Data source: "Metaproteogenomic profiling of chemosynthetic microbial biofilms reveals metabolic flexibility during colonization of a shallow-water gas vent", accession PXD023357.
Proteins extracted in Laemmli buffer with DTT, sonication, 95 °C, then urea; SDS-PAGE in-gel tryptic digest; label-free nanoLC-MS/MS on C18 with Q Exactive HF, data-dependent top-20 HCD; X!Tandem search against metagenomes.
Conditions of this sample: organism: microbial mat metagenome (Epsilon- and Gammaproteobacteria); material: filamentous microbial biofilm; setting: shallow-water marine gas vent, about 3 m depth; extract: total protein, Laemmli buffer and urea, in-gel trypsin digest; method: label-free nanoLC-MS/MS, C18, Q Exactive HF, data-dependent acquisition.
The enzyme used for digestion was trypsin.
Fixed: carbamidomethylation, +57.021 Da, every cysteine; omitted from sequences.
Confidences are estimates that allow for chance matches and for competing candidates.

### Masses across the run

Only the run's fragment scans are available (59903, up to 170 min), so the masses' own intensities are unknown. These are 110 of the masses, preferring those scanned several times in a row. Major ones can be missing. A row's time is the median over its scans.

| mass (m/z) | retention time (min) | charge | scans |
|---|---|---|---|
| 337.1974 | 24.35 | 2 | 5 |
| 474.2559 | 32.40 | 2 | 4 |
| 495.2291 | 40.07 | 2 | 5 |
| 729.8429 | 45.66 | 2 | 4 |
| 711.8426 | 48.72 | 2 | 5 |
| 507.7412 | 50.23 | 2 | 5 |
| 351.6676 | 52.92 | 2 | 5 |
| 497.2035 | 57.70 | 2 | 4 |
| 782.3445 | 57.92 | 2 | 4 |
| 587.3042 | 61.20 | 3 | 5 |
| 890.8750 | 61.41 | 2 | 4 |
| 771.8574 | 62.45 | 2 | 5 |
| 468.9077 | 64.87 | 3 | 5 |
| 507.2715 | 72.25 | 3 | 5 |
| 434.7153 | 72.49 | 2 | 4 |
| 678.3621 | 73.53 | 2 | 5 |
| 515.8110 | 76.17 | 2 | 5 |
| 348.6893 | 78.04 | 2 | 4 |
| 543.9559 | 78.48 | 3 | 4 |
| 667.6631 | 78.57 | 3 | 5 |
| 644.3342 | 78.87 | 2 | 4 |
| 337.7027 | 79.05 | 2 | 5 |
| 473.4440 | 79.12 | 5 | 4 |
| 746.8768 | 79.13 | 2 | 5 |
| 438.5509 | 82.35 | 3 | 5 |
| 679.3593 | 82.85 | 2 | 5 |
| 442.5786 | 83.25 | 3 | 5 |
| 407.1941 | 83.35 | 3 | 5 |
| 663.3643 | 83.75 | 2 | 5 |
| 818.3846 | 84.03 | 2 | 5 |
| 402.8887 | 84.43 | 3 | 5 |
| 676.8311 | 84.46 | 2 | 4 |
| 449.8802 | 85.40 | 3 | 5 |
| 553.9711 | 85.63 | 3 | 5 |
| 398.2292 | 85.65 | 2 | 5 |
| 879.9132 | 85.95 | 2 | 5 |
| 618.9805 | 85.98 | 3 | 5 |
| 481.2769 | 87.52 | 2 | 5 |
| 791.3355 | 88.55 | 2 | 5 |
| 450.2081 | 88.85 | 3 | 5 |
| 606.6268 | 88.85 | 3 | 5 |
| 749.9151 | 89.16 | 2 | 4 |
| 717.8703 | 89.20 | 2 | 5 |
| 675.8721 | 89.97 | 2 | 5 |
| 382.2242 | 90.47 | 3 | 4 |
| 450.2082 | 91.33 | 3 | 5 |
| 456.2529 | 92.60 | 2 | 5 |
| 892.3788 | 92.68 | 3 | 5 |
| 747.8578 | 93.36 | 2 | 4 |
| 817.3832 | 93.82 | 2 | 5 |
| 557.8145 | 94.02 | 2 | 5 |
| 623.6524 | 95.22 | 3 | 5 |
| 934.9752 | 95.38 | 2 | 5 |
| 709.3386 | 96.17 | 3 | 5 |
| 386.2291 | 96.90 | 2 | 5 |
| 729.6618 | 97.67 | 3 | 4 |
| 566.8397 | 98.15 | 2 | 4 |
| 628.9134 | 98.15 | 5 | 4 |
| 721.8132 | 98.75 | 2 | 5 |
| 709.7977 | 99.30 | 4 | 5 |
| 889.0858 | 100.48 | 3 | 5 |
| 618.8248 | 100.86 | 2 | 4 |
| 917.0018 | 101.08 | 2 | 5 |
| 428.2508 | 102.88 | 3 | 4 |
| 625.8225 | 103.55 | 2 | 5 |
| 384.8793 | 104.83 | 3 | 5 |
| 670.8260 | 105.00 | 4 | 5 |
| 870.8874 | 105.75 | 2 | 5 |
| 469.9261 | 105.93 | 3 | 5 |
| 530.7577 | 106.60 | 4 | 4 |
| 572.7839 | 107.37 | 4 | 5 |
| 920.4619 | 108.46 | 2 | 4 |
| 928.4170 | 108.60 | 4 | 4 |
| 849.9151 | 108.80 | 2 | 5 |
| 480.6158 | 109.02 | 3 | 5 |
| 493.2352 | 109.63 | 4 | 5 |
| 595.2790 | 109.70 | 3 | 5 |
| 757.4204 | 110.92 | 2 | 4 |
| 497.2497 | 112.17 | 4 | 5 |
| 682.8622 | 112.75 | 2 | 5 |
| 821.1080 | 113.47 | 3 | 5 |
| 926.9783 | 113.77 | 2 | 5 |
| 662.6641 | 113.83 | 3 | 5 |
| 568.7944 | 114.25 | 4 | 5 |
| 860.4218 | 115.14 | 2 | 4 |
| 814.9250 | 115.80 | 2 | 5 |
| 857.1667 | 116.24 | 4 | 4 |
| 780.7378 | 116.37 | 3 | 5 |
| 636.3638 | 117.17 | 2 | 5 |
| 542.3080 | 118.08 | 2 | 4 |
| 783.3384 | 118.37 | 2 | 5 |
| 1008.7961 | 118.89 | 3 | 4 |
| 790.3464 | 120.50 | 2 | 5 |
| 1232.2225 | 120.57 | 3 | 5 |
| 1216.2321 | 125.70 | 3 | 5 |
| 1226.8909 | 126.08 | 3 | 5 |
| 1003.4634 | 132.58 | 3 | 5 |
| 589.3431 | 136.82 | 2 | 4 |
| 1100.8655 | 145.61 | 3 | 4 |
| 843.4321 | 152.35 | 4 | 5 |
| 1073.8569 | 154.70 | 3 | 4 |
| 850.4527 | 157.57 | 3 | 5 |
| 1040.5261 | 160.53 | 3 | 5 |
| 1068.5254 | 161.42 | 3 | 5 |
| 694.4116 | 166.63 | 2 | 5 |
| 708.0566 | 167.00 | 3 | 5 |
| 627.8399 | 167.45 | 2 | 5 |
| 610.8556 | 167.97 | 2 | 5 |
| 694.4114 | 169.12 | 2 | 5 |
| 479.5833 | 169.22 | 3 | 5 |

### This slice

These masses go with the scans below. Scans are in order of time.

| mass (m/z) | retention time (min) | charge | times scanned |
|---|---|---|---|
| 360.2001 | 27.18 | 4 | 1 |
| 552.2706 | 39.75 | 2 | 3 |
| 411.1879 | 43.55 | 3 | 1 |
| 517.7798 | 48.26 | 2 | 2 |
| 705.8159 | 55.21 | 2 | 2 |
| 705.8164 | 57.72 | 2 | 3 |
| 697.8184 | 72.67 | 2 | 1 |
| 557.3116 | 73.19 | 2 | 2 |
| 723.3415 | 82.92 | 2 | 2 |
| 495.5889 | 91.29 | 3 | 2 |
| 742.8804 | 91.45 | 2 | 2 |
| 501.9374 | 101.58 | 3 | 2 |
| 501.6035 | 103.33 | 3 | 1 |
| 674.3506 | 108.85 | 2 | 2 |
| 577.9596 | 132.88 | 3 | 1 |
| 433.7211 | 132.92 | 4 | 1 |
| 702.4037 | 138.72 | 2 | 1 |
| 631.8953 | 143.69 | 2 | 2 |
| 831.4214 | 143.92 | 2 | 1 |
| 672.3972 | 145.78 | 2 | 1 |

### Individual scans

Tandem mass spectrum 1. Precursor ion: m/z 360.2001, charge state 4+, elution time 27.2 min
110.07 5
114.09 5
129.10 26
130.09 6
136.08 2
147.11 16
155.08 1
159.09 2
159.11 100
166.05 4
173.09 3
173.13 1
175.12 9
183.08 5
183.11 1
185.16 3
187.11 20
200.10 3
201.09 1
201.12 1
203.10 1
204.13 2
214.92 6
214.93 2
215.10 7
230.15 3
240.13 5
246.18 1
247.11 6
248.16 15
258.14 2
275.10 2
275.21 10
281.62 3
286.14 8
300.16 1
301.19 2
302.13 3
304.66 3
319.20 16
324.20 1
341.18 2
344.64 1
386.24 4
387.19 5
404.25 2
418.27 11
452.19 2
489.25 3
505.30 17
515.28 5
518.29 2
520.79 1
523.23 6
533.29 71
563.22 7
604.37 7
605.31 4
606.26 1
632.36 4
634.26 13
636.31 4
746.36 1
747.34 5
Ions assigned: 147.11: y1; 248.16: y2; 319.20: y3; 533.29: y9(2+); 129.10: y1-H2O; 130.09: y1-NH3; 230.15: y2-H2O; 301.19: y3-H2O
Proposed sequence: LTASM[Oxidation]NKLPFATK (0.60)

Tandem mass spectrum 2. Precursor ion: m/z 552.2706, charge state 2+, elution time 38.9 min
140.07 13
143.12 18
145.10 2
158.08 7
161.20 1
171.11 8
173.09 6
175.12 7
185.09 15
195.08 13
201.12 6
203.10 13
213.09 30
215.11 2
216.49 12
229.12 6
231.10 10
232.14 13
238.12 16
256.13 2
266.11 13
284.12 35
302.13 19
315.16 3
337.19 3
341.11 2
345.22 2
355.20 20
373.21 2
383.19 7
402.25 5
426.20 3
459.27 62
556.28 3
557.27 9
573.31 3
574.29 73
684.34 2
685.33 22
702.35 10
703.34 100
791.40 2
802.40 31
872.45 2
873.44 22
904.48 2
Ions assigned: 175.12: y1; 232.14: y2; 345.22: y3; 402.25: y4; 459.27: y5; 574.29: y6; 703.34: y7; 802.40: y8; 873.44: y9; 231.10: b2; 302.13: b3; 215.11: y2-NH3; 557.27: y6-NH3; 685.33: y7-H2O; 213.09: b2-H2O; 284.12: b3-H2O; 383.19: b4-H2O; 203.10: a2; 143.12: internal AV-CO; 145.10: internal TA-CO; 171.11: internal AV; 173.09: internal TA; 201.12: internal VE-CO; 229.12: internal VE
Proposed sequence: ETAVEN[Deamidated]GGIGR (0.99)

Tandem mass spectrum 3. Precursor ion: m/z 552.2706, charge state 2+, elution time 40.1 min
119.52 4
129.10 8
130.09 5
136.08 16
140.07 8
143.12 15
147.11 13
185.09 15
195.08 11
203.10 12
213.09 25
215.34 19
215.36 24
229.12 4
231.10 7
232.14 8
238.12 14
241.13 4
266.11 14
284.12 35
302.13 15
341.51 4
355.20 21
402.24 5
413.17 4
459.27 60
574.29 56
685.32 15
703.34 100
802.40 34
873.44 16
The same precursor as scan 2. Recurring here: scan 2's b3, y2, y4, y5, y6, y7, y8 and y9.
Ions assigned: 232.14: y2; 402.24: y4; 459.27: y5; 574.29: y6; 703.34: y7; 802.40: y8; 873.44: y9; 231.10: b2; 302.13: b3; 685.32: y7-H2O; 213.09: b2-H2O; 284.12: b3-H2O; 203.10: a2; 229.12: internal VE
Proposed sequence: ETAVEN[Deamidated]GGIGR (0.99)

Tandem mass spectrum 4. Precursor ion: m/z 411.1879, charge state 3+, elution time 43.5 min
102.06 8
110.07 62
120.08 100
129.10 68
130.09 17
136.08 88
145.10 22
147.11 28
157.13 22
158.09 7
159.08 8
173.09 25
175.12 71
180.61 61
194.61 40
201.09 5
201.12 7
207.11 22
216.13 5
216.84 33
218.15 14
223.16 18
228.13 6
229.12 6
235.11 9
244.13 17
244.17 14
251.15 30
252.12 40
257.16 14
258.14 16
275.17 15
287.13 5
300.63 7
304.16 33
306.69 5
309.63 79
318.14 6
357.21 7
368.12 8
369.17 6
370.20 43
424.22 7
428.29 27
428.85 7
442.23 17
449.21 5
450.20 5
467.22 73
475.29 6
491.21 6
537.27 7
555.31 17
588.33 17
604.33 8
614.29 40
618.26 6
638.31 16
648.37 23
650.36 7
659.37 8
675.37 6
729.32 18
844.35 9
Ions assigned: 175.12: y1; 304.16: y2; 467.22: y3; 614.29: y4; 729.32: y5; 844.35: y6; 491.21: y7(2+); 251.15: b2; 194.61: b3(2+); 252.12: b4(2+); 618.26: b5; 309.63: b5(2+); 158.09: y1-NH3; 287.13: y2-NH3; 449.21: y3-H2O; 450.20: y3-NH3; 370.20: b3-H2O; 300.63: b5-H2O(2+); 223.16: a2; 368.12: internal HDD; 102.06: imm(E); 110.07: imm(H); 120.08: imm(F); 136.08: imm(Y)
Proposed sequence: HLHDDFYER (0.99)

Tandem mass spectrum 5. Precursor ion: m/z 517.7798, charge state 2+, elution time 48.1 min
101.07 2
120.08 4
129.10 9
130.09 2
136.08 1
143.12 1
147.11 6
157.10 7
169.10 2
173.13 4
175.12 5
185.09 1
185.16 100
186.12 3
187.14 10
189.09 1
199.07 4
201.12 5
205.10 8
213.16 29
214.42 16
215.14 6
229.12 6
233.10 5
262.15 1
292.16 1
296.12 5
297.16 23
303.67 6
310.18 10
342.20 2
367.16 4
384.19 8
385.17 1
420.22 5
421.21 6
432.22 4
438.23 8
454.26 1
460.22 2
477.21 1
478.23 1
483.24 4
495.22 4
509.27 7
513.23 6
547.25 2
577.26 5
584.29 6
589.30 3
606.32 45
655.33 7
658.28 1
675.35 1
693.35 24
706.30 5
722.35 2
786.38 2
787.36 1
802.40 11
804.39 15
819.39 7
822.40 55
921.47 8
Ions assigned: 147.11: y1; 310.18: y2; 438.23: y3; 509.27: y4; 606.32: y5; 303.67: y5(2+); 693.35: y6; 822.40: y7; 921.47: y8; 213.16: b2; 342.20: b3; 129.10: y1-H2O; 130.09: y1-NH3; 292.16: y2-H2O; 420.22: y3-H2O; 421.21: y3-NH3; 589.30: y5-NH3; 675.35: y6-H2O; 804.39: y7-H2O; 185.16: a2; 157.10: internal SP-CO; 169.10: internal PA; 185.09: internal SP; 201.12: internal VE-CO; 229.12: internal VE; 297.16: internal PAQ; 384.19: internal SPAQ; 385.17: internal ESPA; 460.22: internal PAQY; 101.07: imm(Q); 136.08: imm(Y)
Proposed sequence: LVESPAQYK (0.99)

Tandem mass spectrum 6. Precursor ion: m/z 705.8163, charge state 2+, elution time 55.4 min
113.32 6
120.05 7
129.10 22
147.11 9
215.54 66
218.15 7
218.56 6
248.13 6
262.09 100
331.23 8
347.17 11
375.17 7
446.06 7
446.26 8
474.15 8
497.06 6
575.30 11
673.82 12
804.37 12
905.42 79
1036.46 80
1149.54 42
Ions assigned: 147.11: y1; 218.15: y2; 331.23: y3; 446.26: y4; 575.30: y5; 804.37: y7; 905.42: y8; 1036.46: y9; 1149.54: y10; 262.09: b3; 375.17: b4; 129.10: y1-H2O; 347.17: a4; 673.82: parent-CH4SO(2+); 474.15: internal NDED
Proposed sequence: GGM[Oxidation]IMTNDEDIAK (0.99)

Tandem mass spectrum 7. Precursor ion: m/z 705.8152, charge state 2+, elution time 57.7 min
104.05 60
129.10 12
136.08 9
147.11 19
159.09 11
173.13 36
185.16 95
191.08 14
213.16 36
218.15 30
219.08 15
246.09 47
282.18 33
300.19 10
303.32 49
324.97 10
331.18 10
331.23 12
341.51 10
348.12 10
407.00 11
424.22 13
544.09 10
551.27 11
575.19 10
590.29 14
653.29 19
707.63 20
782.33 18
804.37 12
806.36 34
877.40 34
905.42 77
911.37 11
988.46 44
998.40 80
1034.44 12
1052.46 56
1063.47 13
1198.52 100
Same precursor as scan 6, but 2 min later. A modification may sit on another residue here, which would move the fragments between the two sites. Shared peaks include scan 6's y1, y2, y3, y7 and y8.
Ions assigned: 147.11: y1; 218.15: y2; 331.23: y3; 804.37: y7; 905.42: y8; 1052.46: y9; 246.09: b3; 129.10: y1-H2O; 988.46: y9-CH4SO; 1034.44: y9-H2O; 104.05: imm(M)
Proposed sequence: GGMIM[Oxidation]TNDEDIAK (0.99)

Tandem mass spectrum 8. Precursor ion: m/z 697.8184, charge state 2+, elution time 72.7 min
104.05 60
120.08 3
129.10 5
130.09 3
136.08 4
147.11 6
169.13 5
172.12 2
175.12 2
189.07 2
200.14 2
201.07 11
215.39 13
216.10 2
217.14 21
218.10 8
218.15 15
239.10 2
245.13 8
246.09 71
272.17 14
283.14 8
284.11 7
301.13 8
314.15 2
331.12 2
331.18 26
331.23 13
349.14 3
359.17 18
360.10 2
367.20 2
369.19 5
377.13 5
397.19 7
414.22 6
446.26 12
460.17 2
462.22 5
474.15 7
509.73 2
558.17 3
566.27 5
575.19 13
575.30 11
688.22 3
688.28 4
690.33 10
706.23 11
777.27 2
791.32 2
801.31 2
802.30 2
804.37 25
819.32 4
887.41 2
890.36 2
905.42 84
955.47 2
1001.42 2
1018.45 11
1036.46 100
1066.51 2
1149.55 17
Relative to scan 7, the neutral mass is about 15.99 Da lighter. The peaks in common include that scan's b3, y1, y2, y3, y7 and y8. Moved by the same mass: that scan's y9 to 1036.46.
Ions assigned: 147.11: y1; 218.15: y2; 331.23: y3; 446.26: y4; 575.30: y5; 690.33: y6; 804.37: y7; 905.42: y8; 1036.46: y9; 1149.55: y10; 246.09: b3; 359.17: b4; 129.10: y1-H2O; 130.09: y1-NH3; 200.14: y2-H2O; 887.41: y8-H2O; 1018.45: y9-H2O; 509.73: y9-H2O(2+); 566.27: y10-H2O(2+); 688.28: b7-NH3; 218.10: a3; 331.18: a4; 189.07: internal GM; 216.10: internal TN; 217.14: internal MI-CO; 245.13: internal MI; 331.12: internal TND; 360.10: internal DED; 460.17: internal TNDE; 474.15: internal NDED; 104.05: imm(M)
Proposed sequence: GGMIMTNDEDIAK (0.99)

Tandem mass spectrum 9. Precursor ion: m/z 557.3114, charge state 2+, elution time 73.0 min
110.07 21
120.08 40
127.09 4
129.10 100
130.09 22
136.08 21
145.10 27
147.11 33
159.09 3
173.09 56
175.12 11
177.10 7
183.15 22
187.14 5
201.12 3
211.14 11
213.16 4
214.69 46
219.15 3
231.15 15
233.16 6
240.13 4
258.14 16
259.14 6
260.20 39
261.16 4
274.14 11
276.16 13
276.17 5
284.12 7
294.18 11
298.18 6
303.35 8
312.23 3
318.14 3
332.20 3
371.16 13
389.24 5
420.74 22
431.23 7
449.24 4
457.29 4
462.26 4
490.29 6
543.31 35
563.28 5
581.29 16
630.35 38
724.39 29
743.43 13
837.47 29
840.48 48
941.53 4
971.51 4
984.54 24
Ions assigned: 147.11: y1; 260.20: y2; 543.31: y5; 630.35: y6; 743.43: y7; 840.48: y8; 420.74: y8(2+); 941.53: y9; 173.09: b2; 274.14: b3; 129.10: y1-H2O; 130.09: y1-NH3; 462.26: y9-H2O(2+); 145.10: a2; 284.12: internal PAD; 298.18: internal PLS; 371.16: internal SPAD; 581.29: internal PLSPAD
Proposed sequence: TATPLSPADIK (0.99)

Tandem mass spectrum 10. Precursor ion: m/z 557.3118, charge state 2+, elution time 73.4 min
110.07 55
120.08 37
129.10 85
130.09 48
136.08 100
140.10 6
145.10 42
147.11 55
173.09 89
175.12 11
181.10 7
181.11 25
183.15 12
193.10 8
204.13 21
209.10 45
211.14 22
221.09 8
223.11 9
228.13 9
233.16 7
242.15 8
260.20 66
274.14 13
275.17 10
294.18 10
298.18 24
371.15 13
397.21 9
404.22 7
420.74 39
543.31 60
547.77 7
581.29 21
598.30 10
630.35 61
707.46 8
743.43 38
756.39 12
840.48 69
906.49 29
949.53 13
Same precursor as scan 9 and at about the same time. The peaks in common include that scan's b3, y1, y2, y5, y6, y7, y8 and y8(2+).
Ions assigned: 147.11: y1; 260.20: y2; 543.31: y5; 630.35: y6; 743.43: y7; 840.48: y8; 420.74: y8(2+); 173.09: b2; 274.14: b3; 129.10: y1-H2O; 130.09: y1-NH3; 145.10: a2; 183.15: internal PL-CO; 211.14: internal PL; 298.18: internal PLS; 371.15: internal SPAD; 397.21: internal PADI; 581.29: internal PLSPAD
Proposed sequence: TATPLSPADIK (0.99)
Likely interfering peptide: HAIEFLEAGK/2 at m/z 557.80, with 204.13: y2; 209.10: b2; 275.17: y3; 404.22: y4; 598.30: b5; 906.49: y8

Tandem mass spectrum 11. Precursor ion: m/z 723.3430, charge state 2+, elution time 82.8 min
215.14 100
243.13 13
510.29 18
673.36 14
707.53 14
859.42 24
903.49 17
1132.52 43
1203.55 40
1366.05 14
Ions assigned: 510.29: y4; 673.36: y5; 859.42: y7; 1132.52: y10; 1203.55: y11; 243.13: b2; 215.14: a2
Proposed sequence: ELAGTDDAYSLYK (0.90)

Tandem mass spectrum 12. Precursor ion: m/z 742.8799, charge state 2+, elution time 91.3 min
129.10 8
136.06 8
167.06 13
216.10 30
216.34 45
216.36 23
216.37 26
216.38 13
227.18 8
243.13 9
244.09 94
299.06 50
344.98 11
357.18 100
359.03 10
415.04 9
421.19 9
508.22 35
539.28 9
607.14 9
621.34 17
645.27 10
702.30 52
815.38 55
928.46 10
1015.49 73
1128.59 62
Ions assigned: 421.19: y4; 508.22: y5; 645.27: y6; 702.30: y7; 815.38: y8; 928.46: y9; 1015.49: y10; 1128.59: y11; 621.34: y12(2+); 244.09: b2; 357.18: b3; 129.10: y1-H2O; 539.28: b5-H2O; 216.10: a2; 227.18: internal II; 243.13: internal EI
Proposed sequence: NEIISIIGHSGCGK (0.99)

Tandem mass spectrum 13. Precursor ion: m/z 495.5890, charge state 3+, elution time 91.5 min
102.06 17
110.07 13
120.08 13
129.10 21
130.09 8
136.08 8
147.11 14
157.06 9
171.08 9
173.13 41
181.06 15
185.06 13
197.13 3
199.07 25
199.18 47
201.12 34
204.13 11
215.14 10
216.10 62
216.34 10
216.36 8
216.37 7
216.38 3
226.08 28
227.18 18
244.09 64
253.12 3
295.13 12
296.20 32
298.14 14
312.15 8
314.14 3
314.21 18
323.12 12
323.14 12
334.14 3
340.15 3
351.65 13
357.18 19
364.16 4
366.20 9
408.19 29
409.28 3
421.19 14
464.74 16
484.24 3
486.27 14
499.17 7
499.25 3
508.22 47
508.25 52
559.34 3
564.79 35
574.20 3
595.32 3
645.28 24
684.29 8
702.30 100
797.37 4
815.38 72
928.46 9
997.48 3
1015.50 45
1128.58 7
Same neutral mass as scan 12, at another charge and at about the same time. Recurring here: that scan's y4, y5, y6, y7, y8, y9, y10 and y11.
Ions assigned: 147.11: y1; 204.13: y2; 364.16: y3; 421.19: y4; 508.22: y5; 645.28: y6; 323.14: y6(2+); 702.30: y7; 351.65: y7(2+); 815.38: y8; 408.19: y8(2+); 928.46: y9; 464.74: y9(2+); 1015.50: y10; 508.25: y10(2+); 1128.58: y11; 564.79: y11(2+); 244.09: b2; 357.18: b3; 129.10: y1-H2O; 130.09: y1-NH3; 314.14: y6-H2O(2+); 684.29: y7-H2O; 797.37: y8-H2O; 997.48: y10-H2O; 499.25: y10-H2O(2+); 226.08: b2-H2O; 340.15: b3-NH3; 216.10: a2; 173.13: internal IS-CO; 199.18: internal II-CO; 201.12: internal IS; 227.18: internal II; 296.20: internal IIS-H2O; 314.21: internal IIS; 102.06: imm(E); 110.07: imm(H)
Proposed sequence: NEIISIIGHSGCGK (0.99)

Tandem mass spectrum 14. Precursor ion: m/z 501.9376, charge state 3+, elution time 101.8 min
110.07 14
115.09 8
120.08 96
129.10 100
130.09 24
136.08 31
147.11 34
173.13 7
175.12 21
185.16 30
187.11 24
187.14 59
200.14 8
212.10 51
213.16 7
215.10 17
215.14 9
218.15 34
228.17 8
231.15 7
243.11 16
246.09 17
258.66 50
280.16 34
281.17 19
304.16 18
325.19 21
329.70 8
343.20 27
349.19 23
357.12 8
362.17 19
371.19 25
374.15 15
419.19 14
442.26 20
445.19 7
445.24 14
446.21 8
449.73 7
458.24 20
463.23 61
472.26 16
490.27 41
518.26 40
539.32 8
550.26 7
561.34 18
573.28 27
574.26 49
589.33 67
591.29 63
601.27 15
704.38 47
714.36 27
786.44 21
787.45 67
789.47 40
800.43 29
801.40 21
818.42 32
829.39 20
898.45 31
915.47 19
Ions assigned: 147.11: y1; 218.15: y2; 349.19: y3; 463.23: y4; 591.29: y5; 704.38: y6; 818.42: y7; 915.47: y8; 458.24: y8(2+); 228.17: b2; 343.20: b3; 442.26: b4; 589.33: b5; 800.43: b7; 129.10: y1-H2O; 130.09: y1-NH3; 200.14: y2-H2O; 446.21: y4-NH3; 574.26: y5-NH3; 898.45: y8-NH3; 449.73: y8-NH3(2+); 325.19: b3-H2O; 561.34: a5; 187.11: internal DV-CO; 212.10: internal PN; 215.10: internal DV; 243.11: internal QN; 246.09: internal NM; 362.17: internal DVF; 374.15: internal QNM; 445.19: internal QNMA; 472.26: internal FPNI; 490.27: internal KDVF; 120.08: imm(F)
Proposed sequence: VKDVFPNIQNMAK (0.99)

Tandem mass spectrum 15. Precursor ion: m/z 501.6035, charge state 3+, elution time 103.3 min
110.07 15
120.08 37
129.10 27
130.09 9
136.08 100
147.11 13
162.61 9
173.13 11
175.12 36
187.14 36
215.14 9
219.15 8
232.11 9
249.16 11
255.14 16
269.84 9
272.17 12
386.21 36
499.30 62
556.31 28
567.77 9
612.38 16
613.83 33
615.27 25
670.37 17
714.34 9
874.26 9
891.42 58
Ions assigned: 175.12: y1; 272.17: y2; 386.21: y3; 499.30: y4; 612.38: y5; 556.31: y9(2+); 613.83: y10(2+); 670.37: y11(2+); 891.42: b7; 255.14: y2-NH3; 249.16: a2; 136.08: imm(Y)
Proposed sequence: YLDRDIDILNPR (0.99)

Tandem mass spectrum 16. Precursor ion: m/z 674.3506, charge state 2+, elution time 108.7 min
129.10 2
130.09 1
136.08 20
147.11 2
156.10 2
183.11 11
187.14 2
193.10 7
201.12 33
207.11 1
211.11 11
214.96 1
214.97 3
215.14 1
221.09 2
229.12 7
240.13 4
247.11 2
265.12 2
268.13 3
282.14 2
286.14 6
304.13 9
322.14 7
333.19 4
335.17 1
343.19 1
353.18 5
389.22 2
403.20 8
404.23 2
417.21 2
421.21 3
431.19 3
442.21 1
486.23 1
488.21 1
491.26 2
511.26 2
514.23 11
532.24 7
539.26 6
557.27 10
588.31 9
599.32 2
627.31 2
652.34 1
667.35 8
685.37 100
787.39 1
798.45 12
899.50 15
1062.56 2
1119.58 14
Ions assigned: 147.11: y1; 333.19: y2; 404.23: y3; 491.26: y4; 588.31: y5; 685.37: y6; 343.19: y6(2+); 798.45: y7; 899.50: y8; 1062.56: y9; 1119.58: y10; 229.12: b2; 286.14: b3; 129.10: y1-H2O; 130.09: y1-NH3; 667.35: y6-H2O; 211.11: b2-H2O; 268.13: b3-H2O; 431.19: b4-H2O; 532.24: b5-H2O; 201.12: a2; 187.14: internal TL-CO; 193.10: internal GY-CO; 215.14: internal TL; 221.09: internal GY; 247.11: internal YT-H2O; 265.12: internal YT; 282.14: internal PPS; 304.13: internal GYT-H2O; 322.14: internal GYT; 353.18: internal PPSA; 421.21: internal VGYT; 442.21: internal PSAW; 539.26: internal PPSAW; 136.08: imm(Y)
Proposed sequence: EVGYTLPPSAWK (0.99)

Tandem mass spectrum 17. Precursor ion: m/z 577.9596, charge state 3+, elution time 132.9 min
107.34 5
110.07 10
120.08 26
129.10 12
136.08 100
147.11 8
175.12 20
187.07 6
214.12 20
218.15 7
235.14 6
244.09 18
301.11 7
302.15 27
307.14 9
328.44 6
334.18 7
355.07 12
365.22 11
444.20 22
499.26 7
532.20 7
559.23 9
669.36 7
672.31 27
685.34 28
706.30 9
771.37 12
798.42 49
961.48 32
Ions assigned: 147.11: y1; 307.14: y2; 444.20: y3; 559.23: y4; 672.31: y5; 771.37: y6; 499.26: b4; 685.34: b5; 798.42: b6; 961.48: b7; 129.10: y1-H2O; 110.07: imm(H); 136.08: imm(Y)
Proposed sequence: NIRDWLYVLDHCK (0.99)

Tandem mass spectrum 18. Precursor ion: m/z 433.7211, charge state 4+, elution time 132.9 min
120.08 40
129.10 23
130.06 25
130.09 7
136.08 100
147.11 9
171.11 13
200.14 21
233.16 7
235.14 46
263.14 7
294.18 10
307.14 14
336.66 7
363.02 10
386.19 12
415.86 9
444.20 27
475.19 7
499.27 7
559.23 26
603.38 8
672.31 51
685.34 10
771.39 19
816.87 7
Same neutral mass as scan 17, at another charge and at about the same time. Shared peaks include scan 17's b4, b5, y1, y2, y3, y4, y5 and y6.
Ions assigned: 147.11: y1; 307.14: y2; 444.20: y3; 559.23: y4; 672.31: y5; 336.66: y5(2+); 771.39: y6; 386.19: y6(2+); 499.27: b4; 685.34: b5; 129.10: y1-H2O; 130.09: y1-NH3; 200.14: a2; 235.14: internal YV-CO; 263.14: internal YV; 136.08: imm(Y)
Proposed sequence: NIRDWLYVLDHCK (0.99)

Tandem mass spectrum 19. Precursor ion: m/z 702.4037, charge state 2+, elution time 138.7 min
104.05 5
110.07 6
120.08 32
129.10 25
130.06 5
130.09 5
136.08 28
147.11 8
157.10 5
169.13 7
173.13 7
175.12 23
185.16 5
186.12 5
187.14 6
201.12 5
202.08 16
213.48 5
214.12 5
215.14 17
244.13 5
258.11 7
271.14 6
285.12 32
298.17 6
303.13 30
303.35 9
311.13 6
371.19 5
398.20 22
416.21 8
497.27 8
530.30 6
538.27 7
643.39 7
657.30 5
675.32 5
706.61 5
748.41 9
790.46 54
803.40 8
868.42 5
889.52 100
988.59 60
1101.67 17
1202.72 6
Ions assigned: 175.12: y1; 530.30: y4; 643.39: y5; 790.46: y6; 889.52: y7; 988.59: y8; 1101.67: y9; 1202.72: y10; 202.08: b2; 303.13: b3; 416.21: b4; 285.12: b3-H2O; 398.20: b4-H2O; 497.27: b5-H2O; 187.14: internal TI-CO; 215.14: internal TI; 120.08: imm(F)
Proposed sequence: SNTIVVFINQIR (0.99)

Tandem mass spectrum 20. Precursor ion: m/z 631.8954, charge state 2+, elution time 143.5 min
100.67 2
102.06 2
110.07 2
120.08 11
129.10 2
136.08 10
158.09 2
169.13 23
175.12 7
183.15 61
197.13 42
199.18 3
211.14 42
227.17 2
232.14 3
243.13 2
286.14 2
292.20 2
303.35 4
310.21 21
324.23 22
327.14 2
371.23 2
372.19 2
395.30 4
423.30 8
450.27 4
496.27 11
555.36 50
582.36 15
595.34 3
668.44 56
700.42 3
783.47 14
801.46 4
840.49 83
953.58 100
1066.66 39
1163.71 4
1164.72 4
Ions assigned: 175.12: y1; 232.14: y2; 555.36: y5; 668.44: y6; 783.47: y7; 840.49: y8; 953.58: y9; 211.14: b2; 310.21: b3; 423.30: b4; 595.34: b6; 158.09: y1-NH3; 292.20: b3-H2O; 183.15: a2; 395.30: a4; 169.13: internal PV-CO; 197.13: internal PV; 199.18: internal LL-CO; 227.17: internal LL; 286.14: internal LGD; 324.23: internal IPL
Proposed sequence: IPVLGDIPLLGR (0.99)

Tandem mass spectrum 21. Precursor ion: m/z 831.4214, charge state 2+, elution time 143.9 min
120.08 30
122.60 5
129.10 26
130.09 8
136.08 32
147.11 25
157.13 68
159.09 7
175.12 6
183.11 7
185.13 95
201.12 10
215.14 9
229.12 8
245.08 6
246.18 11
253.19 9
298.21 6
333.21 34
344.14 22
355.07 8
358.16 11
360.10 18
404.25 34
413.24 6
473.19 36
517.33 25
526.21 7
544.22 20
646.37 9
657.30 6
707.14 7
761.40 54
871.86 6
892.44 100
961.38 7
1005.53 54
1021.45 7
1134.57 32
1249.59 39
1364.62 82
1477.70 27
Ions assigned: 147.11: y1; 246.18: y2; 333.21: y3; 404.25: y4; 517.33: y5; 646.37: y6; 761.40: y7; 892.44: y8; 1005.53: y9; 1134.57: y10; 1249.59: y11; 1364.62: y12; 1477.70: y13; 185.13: b2; 298.21: b3; 413.24: b4; 657.30: b6; 129.10: y1-H2O; 130.09: y1-NH3; 157.13: a2; 201.12: internal ID-CO; 229.12: internal ID; 245.08: internal DE; 344.14: internal IDD; 358.16: internal DEL; 360.10: internal DDE; 473.19: internal IDDE
Proposed sequence: LAIDDELMDELASVK (0.99)

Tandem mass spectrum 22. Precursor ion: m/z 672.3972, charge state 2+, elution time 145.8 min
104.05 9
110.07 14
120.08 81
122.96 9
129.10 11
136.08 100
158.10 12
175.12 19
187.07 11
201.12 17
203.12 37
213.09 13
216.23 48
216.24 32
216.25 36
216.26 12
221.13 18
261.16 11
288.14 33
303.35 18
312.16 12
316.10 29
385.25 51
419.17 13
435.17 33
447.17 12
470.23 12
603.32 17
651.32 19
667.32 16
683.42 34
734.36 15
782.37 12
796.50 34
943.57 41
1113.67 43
Ions assigned: 175.12: y1; 385.25: y3; 683.42: y6; 796.50: y7; 943.57: y8; 1113.67: y10; 288.14: b3; 203.12: a2; 261.16: internal LF; 104.05: imm(M); 120.08: imm(F)
Proposed sequence: MVGLFINAIPIR (0.98)

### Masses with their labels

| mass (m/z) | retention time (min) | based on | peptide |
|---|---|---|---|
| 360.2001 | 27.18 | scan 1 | LTASM[Oxidation]NKLPFATK (uncertain) |
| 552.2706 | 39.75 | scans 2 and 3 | ETAVEN[Deamidated]GGIGR |
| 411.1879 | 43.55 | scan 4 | HLHDDFYER |
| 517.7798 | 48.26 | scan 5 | LVESPAQYK |
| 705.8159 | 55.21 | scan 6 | GGM[Oxidation]IMTNDEDIAK |
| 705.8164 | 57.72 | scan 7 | GGMIM[Oxidation]TNDEDIAK |
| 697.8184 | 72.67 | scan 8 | GGMIMTNDEDIAK |
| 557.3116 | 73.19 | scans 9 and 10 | TATPLSPADIK |
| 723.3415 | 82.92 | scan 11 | ELAGTDDAYSLYK |
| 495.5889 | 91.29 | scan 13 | NEIISIIGHSGCGK |
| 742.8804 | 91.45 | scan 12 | NEIISIIGHSGCGK |
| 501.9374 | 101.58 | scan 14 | VKDVFPNIQNMAK |
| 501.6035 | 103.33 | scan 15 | YLDRDIDILNPR |
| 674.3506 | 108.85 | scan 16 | EVGYTLPPSAWK |
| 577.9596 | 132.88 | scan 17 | NIRDWLYVLDHCK |
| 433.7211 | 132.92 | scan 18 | NIRDWLYVLDHCK |
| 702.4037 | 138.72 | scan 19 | SNTIVVFINQIR |
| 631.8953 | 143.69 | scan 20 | IPVLGDIPLLGR |
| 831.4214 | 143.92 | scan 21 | LAIDDELMDELASVK |
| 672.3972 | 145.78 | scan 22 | MVGLFINAIPIR |